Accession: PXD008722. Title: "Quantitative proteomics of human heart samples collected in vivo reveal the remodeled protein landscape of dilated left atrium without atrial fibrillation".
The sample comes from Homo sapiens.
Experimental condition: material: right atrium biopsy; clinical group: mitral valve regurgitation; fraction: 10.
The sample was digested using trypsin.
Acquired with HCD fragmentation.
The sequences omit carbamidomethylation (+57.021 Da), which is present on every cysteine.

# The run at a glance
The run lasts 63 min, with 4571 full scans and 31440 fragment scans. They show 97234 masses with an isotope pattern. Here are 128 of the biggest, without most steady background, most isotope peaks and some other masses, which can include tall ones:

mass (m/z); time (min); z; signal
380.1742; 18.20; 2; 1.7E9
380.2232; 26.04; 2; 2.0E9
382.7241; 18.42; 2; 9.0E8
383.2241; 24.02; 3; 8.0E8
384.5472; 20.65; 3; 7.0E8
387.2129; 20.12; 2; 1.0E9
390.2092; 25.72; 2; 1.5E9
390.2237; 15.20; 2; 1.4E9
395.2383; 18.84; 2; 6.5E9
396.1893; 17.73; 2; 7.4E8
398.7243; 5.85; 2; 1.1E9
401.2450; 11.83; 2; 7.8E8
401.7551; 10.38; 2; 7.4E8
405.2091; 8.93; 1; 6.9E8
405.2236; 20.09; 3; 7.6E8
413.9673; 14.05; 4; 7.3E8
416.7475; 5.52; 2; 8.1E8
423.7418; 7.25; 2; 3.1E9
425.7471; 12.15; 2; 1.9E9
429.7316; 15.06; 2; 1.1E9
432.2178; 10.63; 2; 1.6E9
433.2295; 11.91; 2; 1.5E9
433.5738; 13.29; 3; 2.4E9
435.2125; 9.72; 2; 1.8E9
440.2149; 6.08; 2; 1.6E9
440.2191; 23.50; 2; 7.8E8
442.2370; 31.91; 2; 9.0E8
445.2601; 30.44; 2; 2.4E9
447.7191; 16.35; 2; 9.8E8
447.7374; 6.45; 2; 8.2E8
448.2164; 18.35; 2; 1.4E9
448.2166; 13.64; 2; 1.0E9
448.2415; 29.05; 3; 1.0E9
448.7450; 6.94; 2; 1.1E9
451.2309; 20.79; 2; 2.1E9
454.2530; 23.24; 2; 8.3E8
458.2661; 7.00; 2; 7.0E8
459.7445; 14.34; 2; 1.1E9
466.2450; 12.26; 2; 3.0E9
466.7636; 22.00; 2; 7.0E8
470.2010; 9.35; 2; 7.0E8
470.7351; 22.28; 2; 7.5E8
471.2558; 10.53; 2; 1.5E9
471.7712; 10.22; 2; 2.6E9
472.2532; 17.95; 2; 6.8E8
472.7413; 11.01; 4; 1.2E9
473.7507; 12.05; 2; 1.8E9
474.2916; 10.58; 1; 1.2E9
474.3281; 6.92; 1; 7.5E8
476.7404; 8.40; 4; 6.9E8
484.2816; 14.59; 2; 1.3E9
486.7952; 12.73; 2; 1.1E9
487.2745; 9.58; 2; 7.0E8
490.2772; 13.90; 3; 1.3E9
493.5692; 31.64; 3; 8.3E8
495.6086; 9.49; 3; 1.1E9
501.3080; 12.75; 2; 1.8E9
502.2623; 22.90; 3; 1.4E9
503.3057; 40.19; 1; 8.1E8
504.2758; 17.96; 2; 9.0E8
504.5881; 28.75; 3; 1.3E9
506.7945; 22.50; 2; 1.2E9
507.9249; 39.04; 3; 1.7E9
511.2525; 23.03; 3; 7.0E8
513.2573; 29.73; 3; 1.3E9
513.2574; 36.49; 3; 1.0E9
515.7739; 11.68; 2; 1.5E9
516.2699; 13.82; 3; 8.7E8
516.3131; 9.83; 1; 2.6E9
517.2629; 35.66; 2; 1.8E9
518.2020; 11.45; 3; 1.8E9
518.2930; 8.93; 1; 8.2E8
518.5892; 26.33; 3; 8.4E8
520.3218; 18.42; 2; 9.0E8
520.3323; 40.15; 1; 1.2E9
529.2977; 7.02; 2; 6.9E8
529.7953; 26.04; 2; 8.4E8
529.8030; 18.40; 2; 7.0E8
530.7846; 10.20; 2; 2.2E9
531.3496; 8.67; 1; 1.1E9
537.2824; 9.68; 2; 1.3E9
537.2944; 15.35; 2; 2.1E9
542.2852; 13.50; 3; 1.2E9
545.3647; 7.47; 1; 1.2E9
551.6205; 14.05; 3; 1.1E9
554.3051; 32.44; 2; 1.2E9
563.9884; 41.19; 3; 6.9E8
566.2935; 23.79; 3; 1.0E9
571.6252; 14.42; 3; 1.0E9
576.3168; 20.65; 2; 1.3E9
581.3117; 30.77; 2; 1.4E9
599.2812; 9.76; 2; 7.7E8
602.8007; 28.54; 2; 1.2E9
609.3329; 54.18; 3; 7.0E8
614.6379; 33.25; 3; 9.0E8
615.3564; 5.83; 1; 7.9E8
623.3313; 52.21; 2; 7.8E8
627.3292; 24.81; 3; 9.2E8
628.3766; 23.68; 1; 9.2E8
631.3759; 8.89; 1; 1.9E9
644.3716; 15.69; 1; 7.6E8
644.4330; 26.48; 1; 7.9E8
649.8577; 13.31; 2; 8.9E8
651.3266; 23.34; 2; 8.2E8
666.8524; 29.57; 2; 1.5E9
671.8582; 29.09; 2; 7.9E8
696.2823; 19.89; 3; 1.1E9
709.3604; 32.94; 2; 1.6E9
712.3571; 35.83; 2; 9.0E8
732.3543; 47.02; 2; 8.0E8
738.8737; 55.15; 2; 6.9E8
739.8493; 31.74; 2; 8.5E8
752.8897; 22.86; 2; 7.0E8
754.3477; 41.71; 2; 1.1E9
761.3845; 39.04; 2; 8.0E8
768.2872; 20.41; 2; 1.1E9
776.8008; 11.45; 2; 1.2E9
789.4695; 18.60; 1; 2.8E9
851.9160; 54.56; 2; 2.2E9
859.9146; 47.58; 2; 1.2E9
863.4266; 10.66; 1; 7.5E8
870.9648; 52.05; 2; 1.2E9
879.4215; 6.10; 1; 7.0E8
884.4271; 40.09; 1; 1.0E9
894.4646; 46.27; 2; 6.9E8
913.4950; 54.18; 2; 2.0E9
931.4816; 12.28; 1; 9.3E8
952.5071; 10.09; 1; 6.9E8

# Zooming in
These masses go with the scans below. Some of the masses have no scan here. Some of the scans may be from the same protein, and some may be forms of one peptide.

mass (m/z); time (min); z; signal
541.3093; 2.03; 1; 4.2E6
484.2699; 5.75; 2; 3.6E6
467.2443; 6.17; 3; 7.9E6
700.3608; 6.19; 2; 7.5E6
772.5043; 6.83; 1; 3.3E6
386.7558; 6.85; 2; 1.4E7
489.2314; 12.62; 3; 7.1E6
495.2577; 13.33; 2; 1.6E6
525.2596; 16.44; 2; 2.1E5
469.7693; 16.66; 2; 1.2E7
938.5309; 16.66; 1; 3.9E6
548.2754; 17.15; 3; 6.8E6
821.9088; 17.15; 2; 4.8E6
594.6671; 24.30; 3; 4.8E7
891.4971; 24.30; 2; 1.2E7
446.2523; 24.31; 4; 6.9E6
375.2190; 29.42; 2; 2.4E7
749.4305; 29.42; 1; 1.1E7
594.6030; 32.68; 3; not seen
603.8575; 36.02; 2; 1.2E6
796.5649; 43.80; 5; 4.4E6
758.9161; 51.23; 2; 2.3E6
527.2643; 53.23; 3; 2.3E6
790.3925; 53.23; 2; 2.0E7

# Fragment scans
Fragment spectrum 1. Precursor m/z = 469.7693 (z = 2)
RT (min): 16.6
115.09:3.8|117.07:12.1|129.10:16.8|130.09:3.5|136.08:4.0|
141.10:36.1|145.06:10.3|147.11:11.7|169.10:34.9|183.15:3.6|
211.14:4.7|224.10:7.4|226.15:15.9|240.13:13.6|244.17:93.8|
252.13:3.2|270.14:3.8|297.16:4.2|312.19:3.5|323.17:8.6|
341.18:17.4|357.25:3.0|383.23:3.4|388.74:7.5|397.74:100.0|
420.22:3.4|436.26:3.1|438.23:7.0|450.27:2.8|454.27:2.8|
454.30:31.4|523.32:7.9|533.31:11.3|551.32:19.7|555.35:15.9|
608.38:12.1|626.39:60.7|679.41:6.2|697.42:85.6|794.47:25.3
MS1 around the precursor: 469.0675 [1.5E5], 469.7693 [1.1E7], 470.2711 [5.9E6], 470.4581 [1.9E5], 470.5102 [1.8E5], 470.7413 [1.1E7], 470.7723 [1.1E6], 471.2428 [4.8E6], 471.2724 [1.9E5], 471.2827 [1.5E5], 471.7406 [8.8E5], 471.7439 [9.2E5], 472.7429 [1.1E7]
Potential peptides:
1. GSPAATPLPK: 99%
Protein: Nascent polypeptide-associated complex subunit alpha, muscle-specific form (NACA, E9PAV3)
Ion assignments:
  397.74 y8^2+
  244.17 y2
  697.42 y7
  626.39 y6
  141.10 PA-28 internal
  169.10 PA internal
  454.30 y4
  794.47 y8
  551.32 PAATPL internal
  341.18 PAAT internal
  129.10 y1-18
  226.15 y2-18
  555.35 y5
  240.13 PAA internal
  608.38 y6-18
  117.07 a2
  147.11 y1
  145.06 b2
  388.74 y8-18^2+
  224.10 b3-18
  438.23 PAATP internal
  679.41 y7-18
  211.14 PL internal
  270.14 ATP internal
  183.15 PL-28 internal
  130.09 y1-17
  312.19 TPL internal
  383.23 ATPL internal
  252.13 ATP-18 internal
  357.25 y3

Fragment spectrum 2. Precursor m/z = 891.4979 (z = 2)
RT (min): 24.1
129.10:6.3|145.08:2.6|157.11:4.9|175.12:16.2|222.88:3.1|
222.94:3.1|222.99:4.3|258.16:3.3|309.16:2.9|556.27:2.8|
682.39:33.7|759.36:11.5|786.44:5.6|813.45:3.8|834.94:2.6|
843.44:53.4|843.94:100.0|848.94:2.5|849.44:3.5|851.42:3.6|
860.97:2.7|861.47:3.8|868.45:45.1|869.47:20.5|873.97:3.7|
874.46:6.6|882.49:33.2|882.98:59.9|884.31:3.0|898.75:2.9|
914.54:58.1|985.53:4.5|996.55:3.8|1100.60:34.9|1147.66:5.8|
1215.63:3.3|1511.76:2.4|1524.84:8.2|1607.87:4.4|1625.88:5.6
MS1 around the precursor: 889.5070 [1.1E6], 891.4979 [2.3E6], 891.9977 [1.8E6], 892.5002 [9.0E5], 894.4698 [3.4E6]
Potential peptides:
1. RTPVIDADKPVSSQLR: 90%
Protein: Cytoplasmic dynein 1 heavy chain 1 (DYNC1H1, Q14204)
Ion assignments:
  882.98 precursor-17^2+
  914.54 y8
  868.45 b8
  1100.60 y10
  682.39 b6
  882.49 precursor-18^2+
  175.12 y1
  1524.84 y14
  786.44 y7
  1625.88 y15
  157.11 y1-18
  1607.87 b15
  996.55 b9
  813.45 y15^2+
  851.42 b8-17
  1215.63 y11
  258.16 b2

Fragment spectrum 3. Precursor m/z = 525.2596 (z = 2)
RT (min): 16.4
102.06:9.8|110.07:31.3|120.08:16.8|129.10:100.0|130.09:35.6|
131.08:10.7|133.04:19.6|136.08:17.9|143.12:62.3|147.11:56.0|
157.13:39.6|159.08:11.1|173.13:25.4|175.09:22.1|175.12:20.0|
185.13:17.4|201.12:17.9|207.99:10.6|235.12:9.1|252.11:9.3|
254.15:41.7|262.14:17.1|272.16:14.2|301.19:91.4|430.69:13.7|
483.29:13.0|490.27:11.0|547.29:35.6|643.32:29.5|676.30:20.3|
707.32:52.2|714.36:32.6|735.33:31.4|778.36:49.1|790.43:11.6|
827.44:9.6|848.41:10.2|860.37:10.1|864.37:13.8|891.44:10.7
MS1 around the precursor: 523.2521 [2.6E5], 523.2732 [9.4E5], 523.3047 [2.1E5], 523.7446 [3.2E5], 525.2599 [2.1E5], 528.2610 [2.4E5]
Potential peptides:
1. ASLACGPM[Oxidation]VK: 99%
Protein: Cytoplasmic dynein 1 heavy chain 1 (DYNC1H1, Q14204)
Ion assignments:
  129.10 y1-18
  147.11 y1
  707.32 y6
  778.36 y7
  254.15 b3-18
  130.09 y1-17
  547.29 y5
  714.36 y7-64
  643.32 y6-64
  133.04 imm(C(cam))
  272.16 b3
  483.29 y5-64
  159.08 b2
  490.27 y4
  131.08 a2
  891.44 y8
  827.44 y8-64

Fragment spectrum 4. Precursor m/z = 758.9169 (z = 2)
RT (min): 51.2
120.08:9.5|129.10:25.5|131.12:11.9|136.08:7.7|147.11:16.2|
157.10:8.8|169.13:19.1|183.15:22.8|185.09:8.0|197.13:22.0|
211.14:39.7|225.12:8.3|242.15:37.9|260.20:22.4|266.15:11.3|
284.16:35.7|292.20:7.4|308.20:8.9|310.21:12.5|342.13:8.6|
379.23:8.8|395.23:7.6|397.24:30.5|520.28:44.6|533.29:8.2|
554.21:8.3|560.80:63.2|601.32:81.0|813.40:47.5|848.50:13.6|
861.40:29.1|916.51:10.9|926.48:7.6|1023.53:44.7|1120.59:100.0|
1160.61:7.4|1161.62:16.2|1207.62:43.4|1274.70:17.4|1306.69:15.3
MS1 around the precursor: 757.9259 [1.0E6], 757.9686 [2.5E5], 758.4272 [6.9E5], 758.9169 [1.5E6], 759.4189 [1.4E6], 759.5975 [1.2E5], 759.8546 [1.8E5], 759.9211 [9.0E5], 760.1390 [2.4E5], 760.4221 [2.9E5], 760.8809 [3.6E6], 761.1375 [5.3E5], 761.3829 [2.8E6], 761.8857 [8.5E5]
Potential peptides:
1. IPVSPPLPDPEDLK: 99%
Protein: Nascent polypeptide-associated complex subunit alpha, muscle-specific form (NACA, E9PAV3)
Ion assignments:
  1120.59 y10
  601.32 y5
  560.80 y10^2+
  813.40 y7
  1023.53 y9
  520.28 PPLPD internal
  1207.62 y11
  211.14 b2
  284.16 PVS internal
  397.24 b4
  129.10 y1-18
  183.15 a2
  260.20 y2
  197.13 PV internal
  169.13 PV-28 internal
  147.11 y1
  1306.69 y12
  310.21 b3
  266.15 PVS-18 internal
  916.51 b9
  308.20 PPL internal
  157.10 SP-28 internal
  379.23 b4-18
  342.13 DPE internal
  554.21 PDPED internal
  185.09 SP internal
  395.23 SPPL internal
  926.48 y8
  292.20 b3-18

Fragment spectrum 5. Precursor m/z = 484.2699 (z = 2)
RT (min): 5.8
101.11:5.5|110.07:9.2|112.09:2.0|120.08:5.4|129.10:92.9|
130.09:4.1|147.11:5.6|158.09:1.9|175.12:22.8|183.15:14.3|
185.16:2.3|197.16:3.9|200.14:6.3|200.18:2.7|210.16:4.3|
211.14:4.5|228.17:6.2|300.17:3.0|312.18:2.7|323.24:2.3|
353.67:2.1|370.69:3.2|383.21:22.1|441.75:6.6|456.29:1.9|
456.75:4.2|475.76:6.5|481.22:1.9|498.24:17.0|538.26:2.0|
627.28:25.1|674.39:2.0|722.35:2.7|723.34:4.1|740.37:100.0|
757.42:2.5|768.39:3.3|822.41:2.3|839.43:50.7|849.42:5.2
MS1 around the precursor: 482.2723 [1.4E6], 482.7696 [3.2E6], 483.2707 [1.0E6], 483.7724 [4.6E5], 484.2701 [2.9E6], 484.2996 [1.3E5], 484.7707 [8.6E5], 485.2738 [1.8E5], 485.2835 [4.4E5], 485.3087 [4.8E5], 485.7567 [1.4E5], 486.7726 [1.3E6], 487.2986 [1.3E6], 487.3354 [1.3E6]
Potential peptides:
1. KVLEDAHR: 99%
Protein: Uncharacterized protein C1orf50 (C1orf50, Q9BV19)
Ion assignments:
  740.37 y6
  839.43 y7
  627.28 y5
  175.12 y1
  383.21 y3
  498.24 y4
  110.07 imm(H)
  475.76 precursor-17^2+
  228.17 b2
  101.11 a1
  211.14 b2-17
  210.16 b2-18
  723.34 y6-17
  370.69 y6^2+
  722.35 y6-18
  200.18 a2
  312.18 y2
  323.24 b3-18
  822.41 y7-17
  112.09 imm(R-17)
  158.09 y1-17
  481.22 y4-17

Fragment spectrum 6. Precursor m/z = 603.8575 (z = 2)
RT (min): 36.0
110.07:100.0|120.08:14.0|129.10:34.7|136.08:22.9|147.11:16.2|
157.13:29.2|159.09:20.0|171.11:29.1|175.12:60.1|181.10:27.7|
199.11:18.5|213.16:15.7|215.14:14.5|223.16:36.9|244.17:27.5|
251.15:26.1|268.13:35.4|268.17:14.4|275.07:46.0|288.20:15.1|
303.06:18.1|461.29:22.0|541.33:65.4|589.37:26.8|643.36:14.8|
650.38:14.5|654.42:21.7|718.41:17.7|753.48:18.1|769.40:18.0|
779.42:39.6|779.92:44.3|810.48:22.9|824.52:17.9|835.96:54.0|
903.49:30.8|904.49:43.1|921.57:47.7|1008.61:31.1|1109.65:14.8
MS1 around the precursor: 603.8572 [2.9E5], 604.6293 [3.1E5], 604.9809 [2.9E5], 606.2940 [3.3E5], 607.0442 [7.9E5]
Potential peptides:
1. PTSPAVIPLSPK: 99%
Protein: Nascent polypeptide-associated complex subunit alpha, muscle-specific form (NACA, E9PAV3)
Ion assignments:
  541.33 y5
  921.57 y9
  268.13 b3-18
  129.10 y1-18
  1008.61 y10
  171.11 a2
  181.10 b2-18
  244.17 y2
  461.29 y9^2+
  654.42 y6
  199.11 b2
  753.48 y7
  824.52 y8
  147.11 y1
  1109.65 y11
  268.17 PAV internal

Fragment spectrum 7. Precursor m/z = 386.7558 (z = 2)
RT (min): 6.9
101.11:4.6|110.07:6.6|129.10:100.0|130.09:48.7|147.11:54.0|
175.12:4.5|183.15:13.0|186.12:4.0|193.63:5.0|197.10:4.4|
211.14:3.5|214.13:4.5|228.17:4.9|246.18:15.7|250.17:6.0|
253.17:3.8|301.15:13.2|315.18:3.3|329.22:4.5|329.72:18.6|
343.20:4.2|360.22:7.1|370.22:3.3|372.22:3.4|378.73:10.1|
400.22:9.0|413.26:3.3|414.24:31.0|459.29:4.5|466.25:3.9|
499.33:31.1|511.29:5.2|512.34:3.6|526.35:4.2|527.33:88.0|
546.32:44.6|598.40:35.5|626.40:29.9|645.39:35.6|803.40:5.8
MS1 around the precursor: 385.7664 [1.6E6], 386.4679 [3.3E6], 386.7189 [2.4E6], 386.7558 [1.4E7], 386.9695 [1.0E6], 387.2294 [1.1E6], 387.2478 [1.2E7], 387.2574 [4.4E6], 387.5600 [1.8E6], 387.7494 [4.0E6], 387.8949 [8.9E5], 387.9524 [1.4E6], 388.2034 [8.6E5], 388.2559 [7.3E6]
Potential peptides:
1. GRTVIVK: 98%
Protein: Large ribosomal subunit protein uL6 (RPL9, P32969)
Ion assignments:
  129.10 y1-18
  527.33 b5
  147.11 y1
  130.09 y1-17
  598.40 a6
  499.33 a5
  414.24 b4
  626.40 b6
  246.18 y2
  228.17 y2-18
  101.11 imm(K)
  214.13 b2
  197.10 b2-17
  315.18 b3

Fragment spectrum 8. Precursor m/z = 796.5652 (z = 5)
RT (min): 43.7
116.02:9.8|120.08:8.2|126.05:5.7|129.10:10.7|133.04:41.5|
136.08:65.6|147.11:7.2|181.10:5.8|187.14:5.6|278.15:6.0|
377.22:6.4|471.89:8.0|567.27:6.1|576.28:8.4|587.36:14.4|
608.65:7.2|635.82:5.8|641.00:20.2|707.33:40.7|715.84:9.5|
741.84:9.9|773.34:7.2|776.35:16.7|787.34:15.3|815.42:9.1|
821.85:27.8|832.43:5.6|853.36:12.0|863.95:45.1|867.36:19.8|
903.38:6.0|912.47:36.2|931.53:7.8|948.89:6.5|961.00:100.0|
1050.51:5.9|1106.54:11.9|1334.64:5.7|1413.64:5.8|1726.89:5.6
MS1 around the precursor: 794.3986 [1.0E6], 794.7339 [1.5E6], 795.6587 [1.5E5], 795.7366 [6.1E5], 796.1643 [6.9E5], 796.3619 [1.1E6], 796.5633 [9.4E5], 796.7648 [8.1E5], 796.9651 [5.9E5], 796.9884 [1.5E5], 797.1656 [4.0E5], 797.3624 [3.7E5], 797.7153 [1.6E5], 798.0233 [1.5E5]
Potential peptides:
1. TLTHEHLAM[Oxidation]TFDCCYCPPPPCQEAISKEPIVMK picked at isotope +2: 98%
Protein: N-acetyltaurine hydrolase (PTER, Q96BW5)
Ion assignments:
  961.00 y17^2+
  136.08 imm(Y)
  863.95 y15^2+
  133.04 imm(C(cam))
  707.33 b12^2+
  912.47 y16^2+
  641.00 y17^3+
  867.36 b14^2+
  787.34 b13^2+
  587.36 y5
  129.10 y1-18
  815.42 y14^2+
  576.28 b10^2+
  120.08 imm(F)
  471.89 b12^3+
  931.53 y8
  147.11 y1
  608.65 y16^3+
  948.89 b15^2+
  377.22 y3
  567.27 b10-18^2+
  278.15 y2
  1050.51 b9
  1413.64 b12
  832.43 b7
  1726.89 y15
  187.14 a2

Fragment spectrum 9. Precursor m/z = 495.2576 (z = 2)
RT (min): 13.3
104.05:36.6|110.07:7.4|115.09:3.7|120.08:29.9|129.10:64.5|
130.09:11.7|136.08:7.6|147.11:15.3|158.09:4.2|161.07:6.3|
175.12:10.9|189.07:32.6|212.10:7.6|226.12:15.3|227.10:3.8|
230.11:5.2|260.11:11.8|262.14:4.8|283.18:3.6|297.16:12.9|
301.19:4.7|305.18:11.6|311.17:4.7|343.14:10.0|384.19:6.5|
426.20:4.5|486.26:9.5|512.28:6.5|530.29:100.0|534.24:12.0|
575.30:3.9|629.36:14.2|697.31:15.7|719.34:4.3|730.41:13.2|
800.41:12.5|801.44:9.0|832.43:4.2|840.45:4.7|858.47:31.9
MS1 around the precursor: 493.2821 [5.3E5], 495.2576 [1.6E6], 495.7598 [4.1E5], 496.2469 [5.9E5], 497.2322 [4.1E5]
Potential peptides:
1. MGATVPQASK: 99%
Protein: Nascent polypeptide-associated complex subunit alpha, muscle-specific form (NACA, E9PAV3)
Ion assignments:
  530.29 y5
  129.10 y1-18
  104.05 imm(M)
  189.07 b2
  858.47 y9
  147.11 y1
  226.12 PQ internal
  629.36 y6
  730.41 y7
  297.16 PQA internal
  260.11 b3
  130.09 y1-17
  305.18 y3
  343.14 b4-18
  486.26 precursor-18^2+
  801.44 y8
  212.10 GAT-18 internal
  512.28 y5-18
  384.19 PQAS internal
  161.07 a2
  230.11 GAT internal
  840.45 y9-18

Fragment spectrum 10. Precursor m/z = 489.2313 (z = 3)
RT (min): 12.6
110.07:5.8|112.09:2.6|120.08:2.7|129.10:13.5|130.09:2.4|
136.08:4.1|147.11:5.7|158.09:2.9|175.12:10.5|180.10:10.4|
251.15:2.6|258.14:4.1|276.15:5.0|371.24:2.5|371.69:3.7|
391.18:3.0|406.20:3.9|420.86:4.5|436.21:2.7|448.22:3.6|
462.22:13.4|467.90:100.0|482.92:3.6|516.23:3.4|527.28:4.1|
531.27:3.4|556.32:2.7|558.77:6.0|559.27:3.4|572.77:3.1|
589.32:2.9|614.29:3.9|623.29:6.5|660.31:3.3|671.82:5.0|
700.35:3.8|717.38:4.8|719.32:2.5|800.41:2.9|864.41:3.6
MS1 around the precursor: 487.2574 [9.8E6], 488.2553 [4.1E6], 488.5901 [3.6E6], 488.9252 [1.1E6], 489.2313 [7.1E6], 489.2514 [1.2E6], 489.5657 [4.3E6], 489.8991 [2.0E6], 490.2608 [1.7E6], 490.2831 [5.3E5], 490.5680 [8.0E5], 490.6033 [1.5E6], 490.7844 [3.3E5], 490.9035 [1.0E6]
Potential peptides:
1. RQWRDECLM[Oxidation]R: 90%
Protein: Lambda-crystallin homolog (CRYL1, Q9Y2S2)
Ion assignments:
  467.90 precursor-64^3+
  175.12 y1
  371.69 b5^2+
  531.27 y4-64
  516.23 b7^2+
  660.31 y5-64
  572.77 b8^2+
  158.09 y1-17
  436.21 b6^2+
  112.09 imm(R-17)
  371.24 y3-64

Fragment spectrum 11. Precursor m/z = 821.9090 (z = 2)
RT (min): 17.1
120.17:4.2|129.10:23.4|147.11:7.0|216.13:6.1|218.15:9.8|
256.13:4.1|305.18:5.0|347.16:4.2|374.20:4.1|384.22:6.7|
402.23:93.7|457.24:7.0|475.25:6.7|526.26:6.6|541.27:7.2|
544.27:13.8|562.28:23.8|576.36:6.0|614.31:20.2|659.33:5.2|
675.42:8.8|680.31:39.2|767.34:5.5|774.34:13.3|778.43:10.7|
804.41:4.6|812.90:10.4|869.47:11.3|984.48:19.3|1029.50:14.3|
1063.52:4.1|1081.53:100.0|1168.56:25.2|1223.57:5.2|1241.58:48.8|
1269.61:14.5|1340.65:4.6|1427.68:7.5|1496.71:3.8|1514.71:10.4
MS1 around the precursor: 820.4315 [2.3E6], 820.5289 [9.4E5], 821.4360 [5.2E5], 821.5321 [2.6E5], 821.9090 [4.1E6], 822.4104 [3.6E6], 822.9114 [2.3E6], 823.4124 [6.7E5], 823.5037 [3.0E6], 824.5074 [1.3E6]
Potential peptides:
1. KSSATSPPICPDPSAK: 99%
Protein: Nascent polypeptide-associated complex subunit alpha, muscle-specific form (NACA, E9PAV3)
Ion assignments:
  1081.53 y10
  402.23 y4
  1241.58 b12
  680.31 PPICPD internal
  1168.56 y11
  562.28 b6
  129.10 y1-18
  614.31 y6
  984.48 y9
  1269.61 y12
  1029.50 b10
  544.27 b6-18
  774.34 y7
  869.47 b9
  1514.71 y15
  812.90 precursor-18^2+
  218.15 y2
  1427.68 y14
  541.27 y10^2+
  147.11 y1
  457.24 b5-18
  475.25 b5
  384.22 y4-18
  216.13 b2
  1223.57 b12-18
  659.33 b7
  305.18 y3
  1340.65 y13
  347.16 SSAT internal
  256.13 PSA internal
  1063.52 y10-18
  374.20 b4
  1496.71 b15

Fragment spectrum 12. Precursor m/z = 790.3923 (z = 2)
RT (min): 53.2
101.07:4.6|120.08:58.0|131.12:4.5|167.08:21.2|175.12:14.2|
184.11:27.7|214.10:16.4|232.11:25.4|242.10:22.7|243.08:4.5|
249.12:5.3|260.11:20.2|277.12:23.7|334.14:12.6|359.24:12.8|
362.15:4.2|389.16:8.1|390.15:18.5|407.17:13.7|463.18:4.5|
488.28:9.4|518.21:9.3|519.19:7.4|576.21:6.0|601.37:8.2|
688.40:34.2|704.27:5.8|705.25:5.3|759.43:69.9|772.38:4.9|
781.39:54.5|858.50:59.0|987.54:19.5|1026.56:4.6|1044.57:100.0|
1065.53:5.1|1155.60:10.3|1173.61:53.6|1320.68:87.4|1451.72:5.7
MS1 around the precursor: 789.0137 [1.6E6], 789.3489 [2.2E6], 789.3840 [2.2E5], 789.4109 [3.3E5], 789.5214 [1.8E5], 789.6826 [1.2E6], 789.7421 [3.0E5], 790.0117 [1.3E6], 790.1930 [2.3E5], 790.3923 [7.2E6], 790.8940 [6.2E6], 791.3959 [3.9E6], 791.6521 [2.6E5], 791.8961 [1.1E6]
Potential peptides:
1. QMFEGEVASLEALR: 99%
Protein: Fructosamine-3-kinase (FN3K, Q9H479)
Ion assignments:
  1044.57 y10
  1320.68 y12
  759.43 y7
  858.50 y8
  120.08 imm(F)
  781.39 precursor-18^2+
  1173.61 y11
  688.40 y6
  232.11 a2
  277.12 FE internal
  242.10 b2-18
  260.11 b2
  987.54 y9
  390.15 b3-17
  175.12 y1
  407.17 b3
  359.24 y3
  334.14 FEG internal
  1155.60 y11-18
  488.28 y4
  518.21 b4-18
  601.37 y5
  389.16 b3-18
  519.19 b4-17
  576.21 b5-17
  704.27 b6-18
  1451.72 y13
  249.12 FE-28 internal
  705.25 b6-17
  101.07 a1
  1026.56 y10-18
  243.08 b2-17
  463.18 FEGE internal

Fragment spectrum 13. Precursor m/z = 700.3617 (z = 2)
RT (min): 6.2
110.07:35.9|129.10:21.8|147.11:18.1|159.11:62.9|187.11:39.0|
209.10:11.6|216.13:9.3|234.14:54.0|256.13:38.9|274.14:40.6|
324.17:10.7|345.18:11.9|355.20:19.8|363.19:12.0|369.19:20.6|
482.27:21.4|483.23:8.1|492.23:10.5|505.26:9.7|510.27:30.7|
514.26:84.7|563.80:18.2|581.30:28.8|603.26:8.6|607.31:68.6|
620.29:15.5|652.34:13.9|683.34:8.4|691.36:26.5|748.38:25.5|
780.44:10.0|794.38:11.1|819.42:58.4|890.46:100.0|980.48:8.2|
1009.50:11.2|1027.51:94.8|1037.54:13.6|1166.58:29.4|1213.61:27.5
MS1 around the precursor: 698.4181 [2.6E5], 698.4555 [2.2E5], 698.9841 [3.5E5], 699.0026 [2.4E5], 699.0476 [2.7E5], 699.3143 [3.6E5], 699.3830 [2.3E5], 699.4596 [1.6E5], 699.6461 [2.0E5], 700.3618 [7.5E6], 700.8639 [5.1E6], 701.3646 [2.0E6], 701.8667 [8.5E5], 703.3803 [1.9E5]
Potential peptides:
1. SVSVHAAKQEESK: 99%
Protein: MICOS complex subunit MIC27 (APOOL, Q6UXV4)
Ion assignments:
  890.46 y8
  1027.51 y9
  514.26 y9^2+
  607.31 y11^2+
  159.11 a2
  819.42 y7
  234.14 y2
  274.14 b3
  187.11 b2
  256.13 b3-18
  110.07 imm(H)
  510.27 b5
  1166.58 b11
  581.30 b6
  1213.61 y11
  691.36 precursor-18^2+
  748.38 y6
  129.10 y1-18
  482.27 a5
  355.20 b4-18
  563.80 y10^2+
  147.11 y1
  620.29 y5
  652.34 b7
  1037.54 b10
  363.19 y3
  345.18 y3-18
  209.10 HA internal
  1009.50 y9-18
  324.17 SVH internal
  492.23 y4
  780.44 b8
  505.26 y9-18^2+
  216.13 y2-18
  603.26 y5-17

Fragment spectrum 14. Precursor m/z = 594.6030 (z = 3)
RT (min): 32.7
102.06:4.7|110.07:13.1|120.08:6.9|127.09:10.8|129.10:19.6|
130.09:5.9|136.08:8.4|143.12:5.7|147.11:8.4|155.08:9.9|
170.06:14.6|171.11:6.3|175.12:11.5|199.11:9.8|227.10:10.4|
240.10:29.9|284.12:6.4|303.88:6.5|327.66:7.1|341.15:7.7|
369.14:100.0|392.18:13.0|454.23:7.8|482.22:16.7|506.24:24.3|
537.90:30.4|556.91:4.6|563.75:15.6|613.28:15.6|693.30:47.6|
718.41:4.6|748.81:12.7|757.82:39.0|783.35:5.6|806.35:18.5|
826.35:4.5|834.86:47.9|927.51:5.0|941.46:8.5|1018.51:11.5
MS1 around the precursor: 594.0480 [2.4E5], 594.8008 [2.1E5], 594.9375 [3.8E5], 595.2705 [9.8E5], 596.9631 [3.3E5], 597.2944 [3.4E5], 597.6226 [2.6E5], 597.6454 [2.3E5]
Potential peptides:
1. IGPECVDIDECRYR: 99%
Protein: EGF-containing fibulin-like extracellular matrix protein 2 (EFEMP2, O95967)
Ion assignments:
  834.86 y13^2+
  693.30 y10^2+
  757.82 y11^2+
  537.90 y12^3+
  506.24 y7^2+
  806.35 y12^2+
  563.75 y8^2+
  613.28 y9^2+
  392.18 y5^2+
  748.81 y11-18^2+
  175.12 y1
  127.09 GP-28 internal
  227.10 PE internal
  155.08 GP internal
  199.11 PE-28 internal
  136.08 imm(Y)
  327.66 y4^2+
  284.12 GPE internal
  171.11 b2
  143.12 a2
  783.35 y5
  102.06 imm(E)
  556.91 y13^3+
  826.35 y13-17^2+

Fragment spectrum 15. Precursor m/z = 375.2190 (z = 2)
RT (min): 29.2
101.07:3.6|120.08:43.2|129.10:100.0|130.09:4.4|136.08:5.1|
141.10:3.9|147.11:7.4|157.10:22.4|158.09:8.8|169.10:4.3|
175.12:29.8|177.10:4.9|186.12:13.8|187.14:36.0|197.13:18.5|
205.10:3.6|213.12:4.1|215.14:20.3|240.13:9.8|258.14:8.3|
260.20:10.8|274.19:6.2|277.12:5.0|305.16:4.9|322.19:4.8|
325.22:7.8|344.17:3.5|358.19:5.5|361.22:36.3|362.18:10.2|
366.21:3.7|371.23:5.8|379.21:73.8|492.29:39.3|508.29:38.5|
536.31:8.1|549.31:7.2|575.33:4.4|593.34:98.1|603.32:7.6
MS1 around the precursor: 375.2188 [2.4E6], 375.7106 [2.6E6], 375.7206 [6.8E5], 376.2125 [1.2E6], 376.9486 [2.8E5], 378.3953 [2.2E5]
Potential peptides:
1. GVTLGFR: 99%
Protein: Large ribosomal subunit protein uL6 (RPL9, P32969)
Ion assignments:
  129.10 a2
  593.34 y5
  379.21 y3
  120.08 imm(F)
  492.29 y4
  187.14 TL-28 internal
  175.12 y1
  157.10 b2
  215.14 TL internal
  197.13 TL-18 internal
  362.18 y3-17
  240.13 b3-18
  158.09 y1-17
  258.14 b3
  371.23 b4
  177.10 GF-28 internal
  305.16 y2-17
  322.19 y2
  366.21 precursor-18^2+
  205.10 GF internal

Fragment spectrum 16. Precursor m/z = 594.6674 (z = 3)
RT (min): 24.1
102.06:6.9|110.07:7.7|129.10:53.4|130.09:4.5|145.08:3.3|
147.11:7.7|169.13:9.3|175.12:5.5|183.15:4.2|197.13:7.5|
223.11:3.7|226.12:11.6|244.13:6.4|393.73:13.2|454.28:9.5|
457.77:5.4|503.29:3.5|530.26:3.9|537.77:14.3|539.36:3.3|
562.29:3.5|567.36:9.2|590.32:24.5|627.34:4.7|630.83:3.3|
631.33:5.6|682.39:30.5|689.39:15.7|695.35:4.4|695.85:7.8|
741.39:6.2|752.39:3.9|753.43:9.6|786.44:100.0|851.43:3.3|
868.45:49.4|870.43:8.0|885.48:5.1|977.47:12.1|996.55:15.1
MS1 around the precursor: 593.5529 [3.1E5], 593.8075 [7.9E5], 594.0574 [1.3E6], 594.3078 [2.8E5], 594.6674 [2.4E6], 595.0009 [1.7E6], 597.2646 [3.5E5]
Same neutral mass as scan 2, at another charge and at about the same time. Shared peaks include scan 2's b6, b8, b9, y1 and y7.
Potential peptides:
1. RTPVIDADKPVSSQLR: 99%
Protein: Cytoplasmic dynein 1 heavy chain 1 (DYNC1H1, Q14204)
Ion assignments:
  786.44 y7
  868.45 b8
  682.39 b6
  590.32 y5
  689.39 y6
  996.55 b9
  393.73 y7^2+
  753.43 b7
  454.28 b4
  169.13 PV-28 internal
  567.36 b5
  197.13 PV internal
  244.13 DK internal
  175.12 y1
  457.77 y8^2+
  503.29 y4
  851.43 b8-17
  539.36 a5

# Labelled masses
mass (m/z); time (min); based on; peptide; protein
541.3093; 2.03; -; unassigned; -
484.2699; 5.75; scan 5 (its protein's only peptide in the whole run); KVLEDAHR; C1orf50 (rests on one peptide)
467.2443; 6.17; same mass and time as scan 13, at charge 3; SVSVHAAKQEESK; APOOL
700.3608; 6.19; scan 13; SVSVHAAKQEESK; APOOL
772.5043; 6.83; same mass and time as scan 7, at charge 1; GRTVIVK; RPL9
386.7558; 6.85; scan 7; GRTVIVK; RPL9
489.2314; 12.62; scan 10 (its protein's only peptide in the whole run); RQWRDECLM[Oxidation]R; CRYL1 (rests on one peptide)
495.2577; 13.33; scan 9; MGATVPQASK; NACA
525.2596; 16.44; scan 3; ASLACGPM[Oxidation]VK; DYNC1H1
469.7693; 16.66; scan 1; GSPAATPLPK; NACA
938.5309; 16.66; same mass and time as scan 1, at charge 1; GSPAATPLPK; NACA
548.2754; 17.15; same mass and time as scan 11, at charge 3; KSSATSPPICPDPSAK; NACA
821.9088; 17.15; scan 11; KSSATSPPICPDPSAK; NACA
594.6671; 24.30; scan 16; RTPVIDADKPVSSQLR; DYNC1H1
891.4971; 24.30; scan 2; RTPVIDADKPVSSQLR; DYNC1H1
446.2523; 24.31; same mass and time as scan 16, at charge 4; RTPVIDADKPVSSQLR; DYNC1H1
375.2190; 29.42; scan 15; GVTLGFR; RPL9
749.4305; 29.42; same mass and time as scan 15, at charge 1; GVTLGFR; RPL9
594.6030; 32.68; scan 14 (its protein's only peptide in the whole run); IGPECVDIDECRYR; EFEMP2 (rests on one peptide)
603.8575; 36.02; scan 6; PTSPAVIPLSPK; NACA
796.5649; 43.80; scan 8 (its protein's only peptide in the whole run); TLTHEHLAM[Oxidation]TFDCCYCPPPPCQEAISKEPIVMK picked at isotope +2; PTER (rests on one peptide)
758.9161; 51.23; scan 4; IPVSPPLPDPEDLK; NACA
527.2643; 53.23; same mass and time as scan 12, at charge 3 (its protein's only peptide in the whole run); QMFEGEVASLEALR; FN3K (rests on one peptide)
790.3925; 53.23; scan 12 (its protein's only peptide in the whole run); QMFEGEVASLEALR; FN3K (rests on one peptide)

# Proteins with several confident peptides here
- Scans 1, 4, 6, 9 and 11: 5 peptides of Nascent polypeptide-associated complex subunit alpha, muscle-specific form (NACA, E9PAV3). These scans cover residues 503-516, 1045-1054, 1402-1413, 1661-1670 and 1708-1723 of its 2078 residues.
- Scans 2, 3 and 16: 2 peptides of Cytoplasmic dynein 1 heavy chain 1 (DYNC1H1, Q14204). These scans cover residues 121-136 and 3385-3394 of its 4646 residues.
- Scans 7 and 15: 2 peptides of Large ribosomal subunit protein uL6 (RPL9, P32969). These scans cover residues 22-28 and 83-89 of its 192 residues.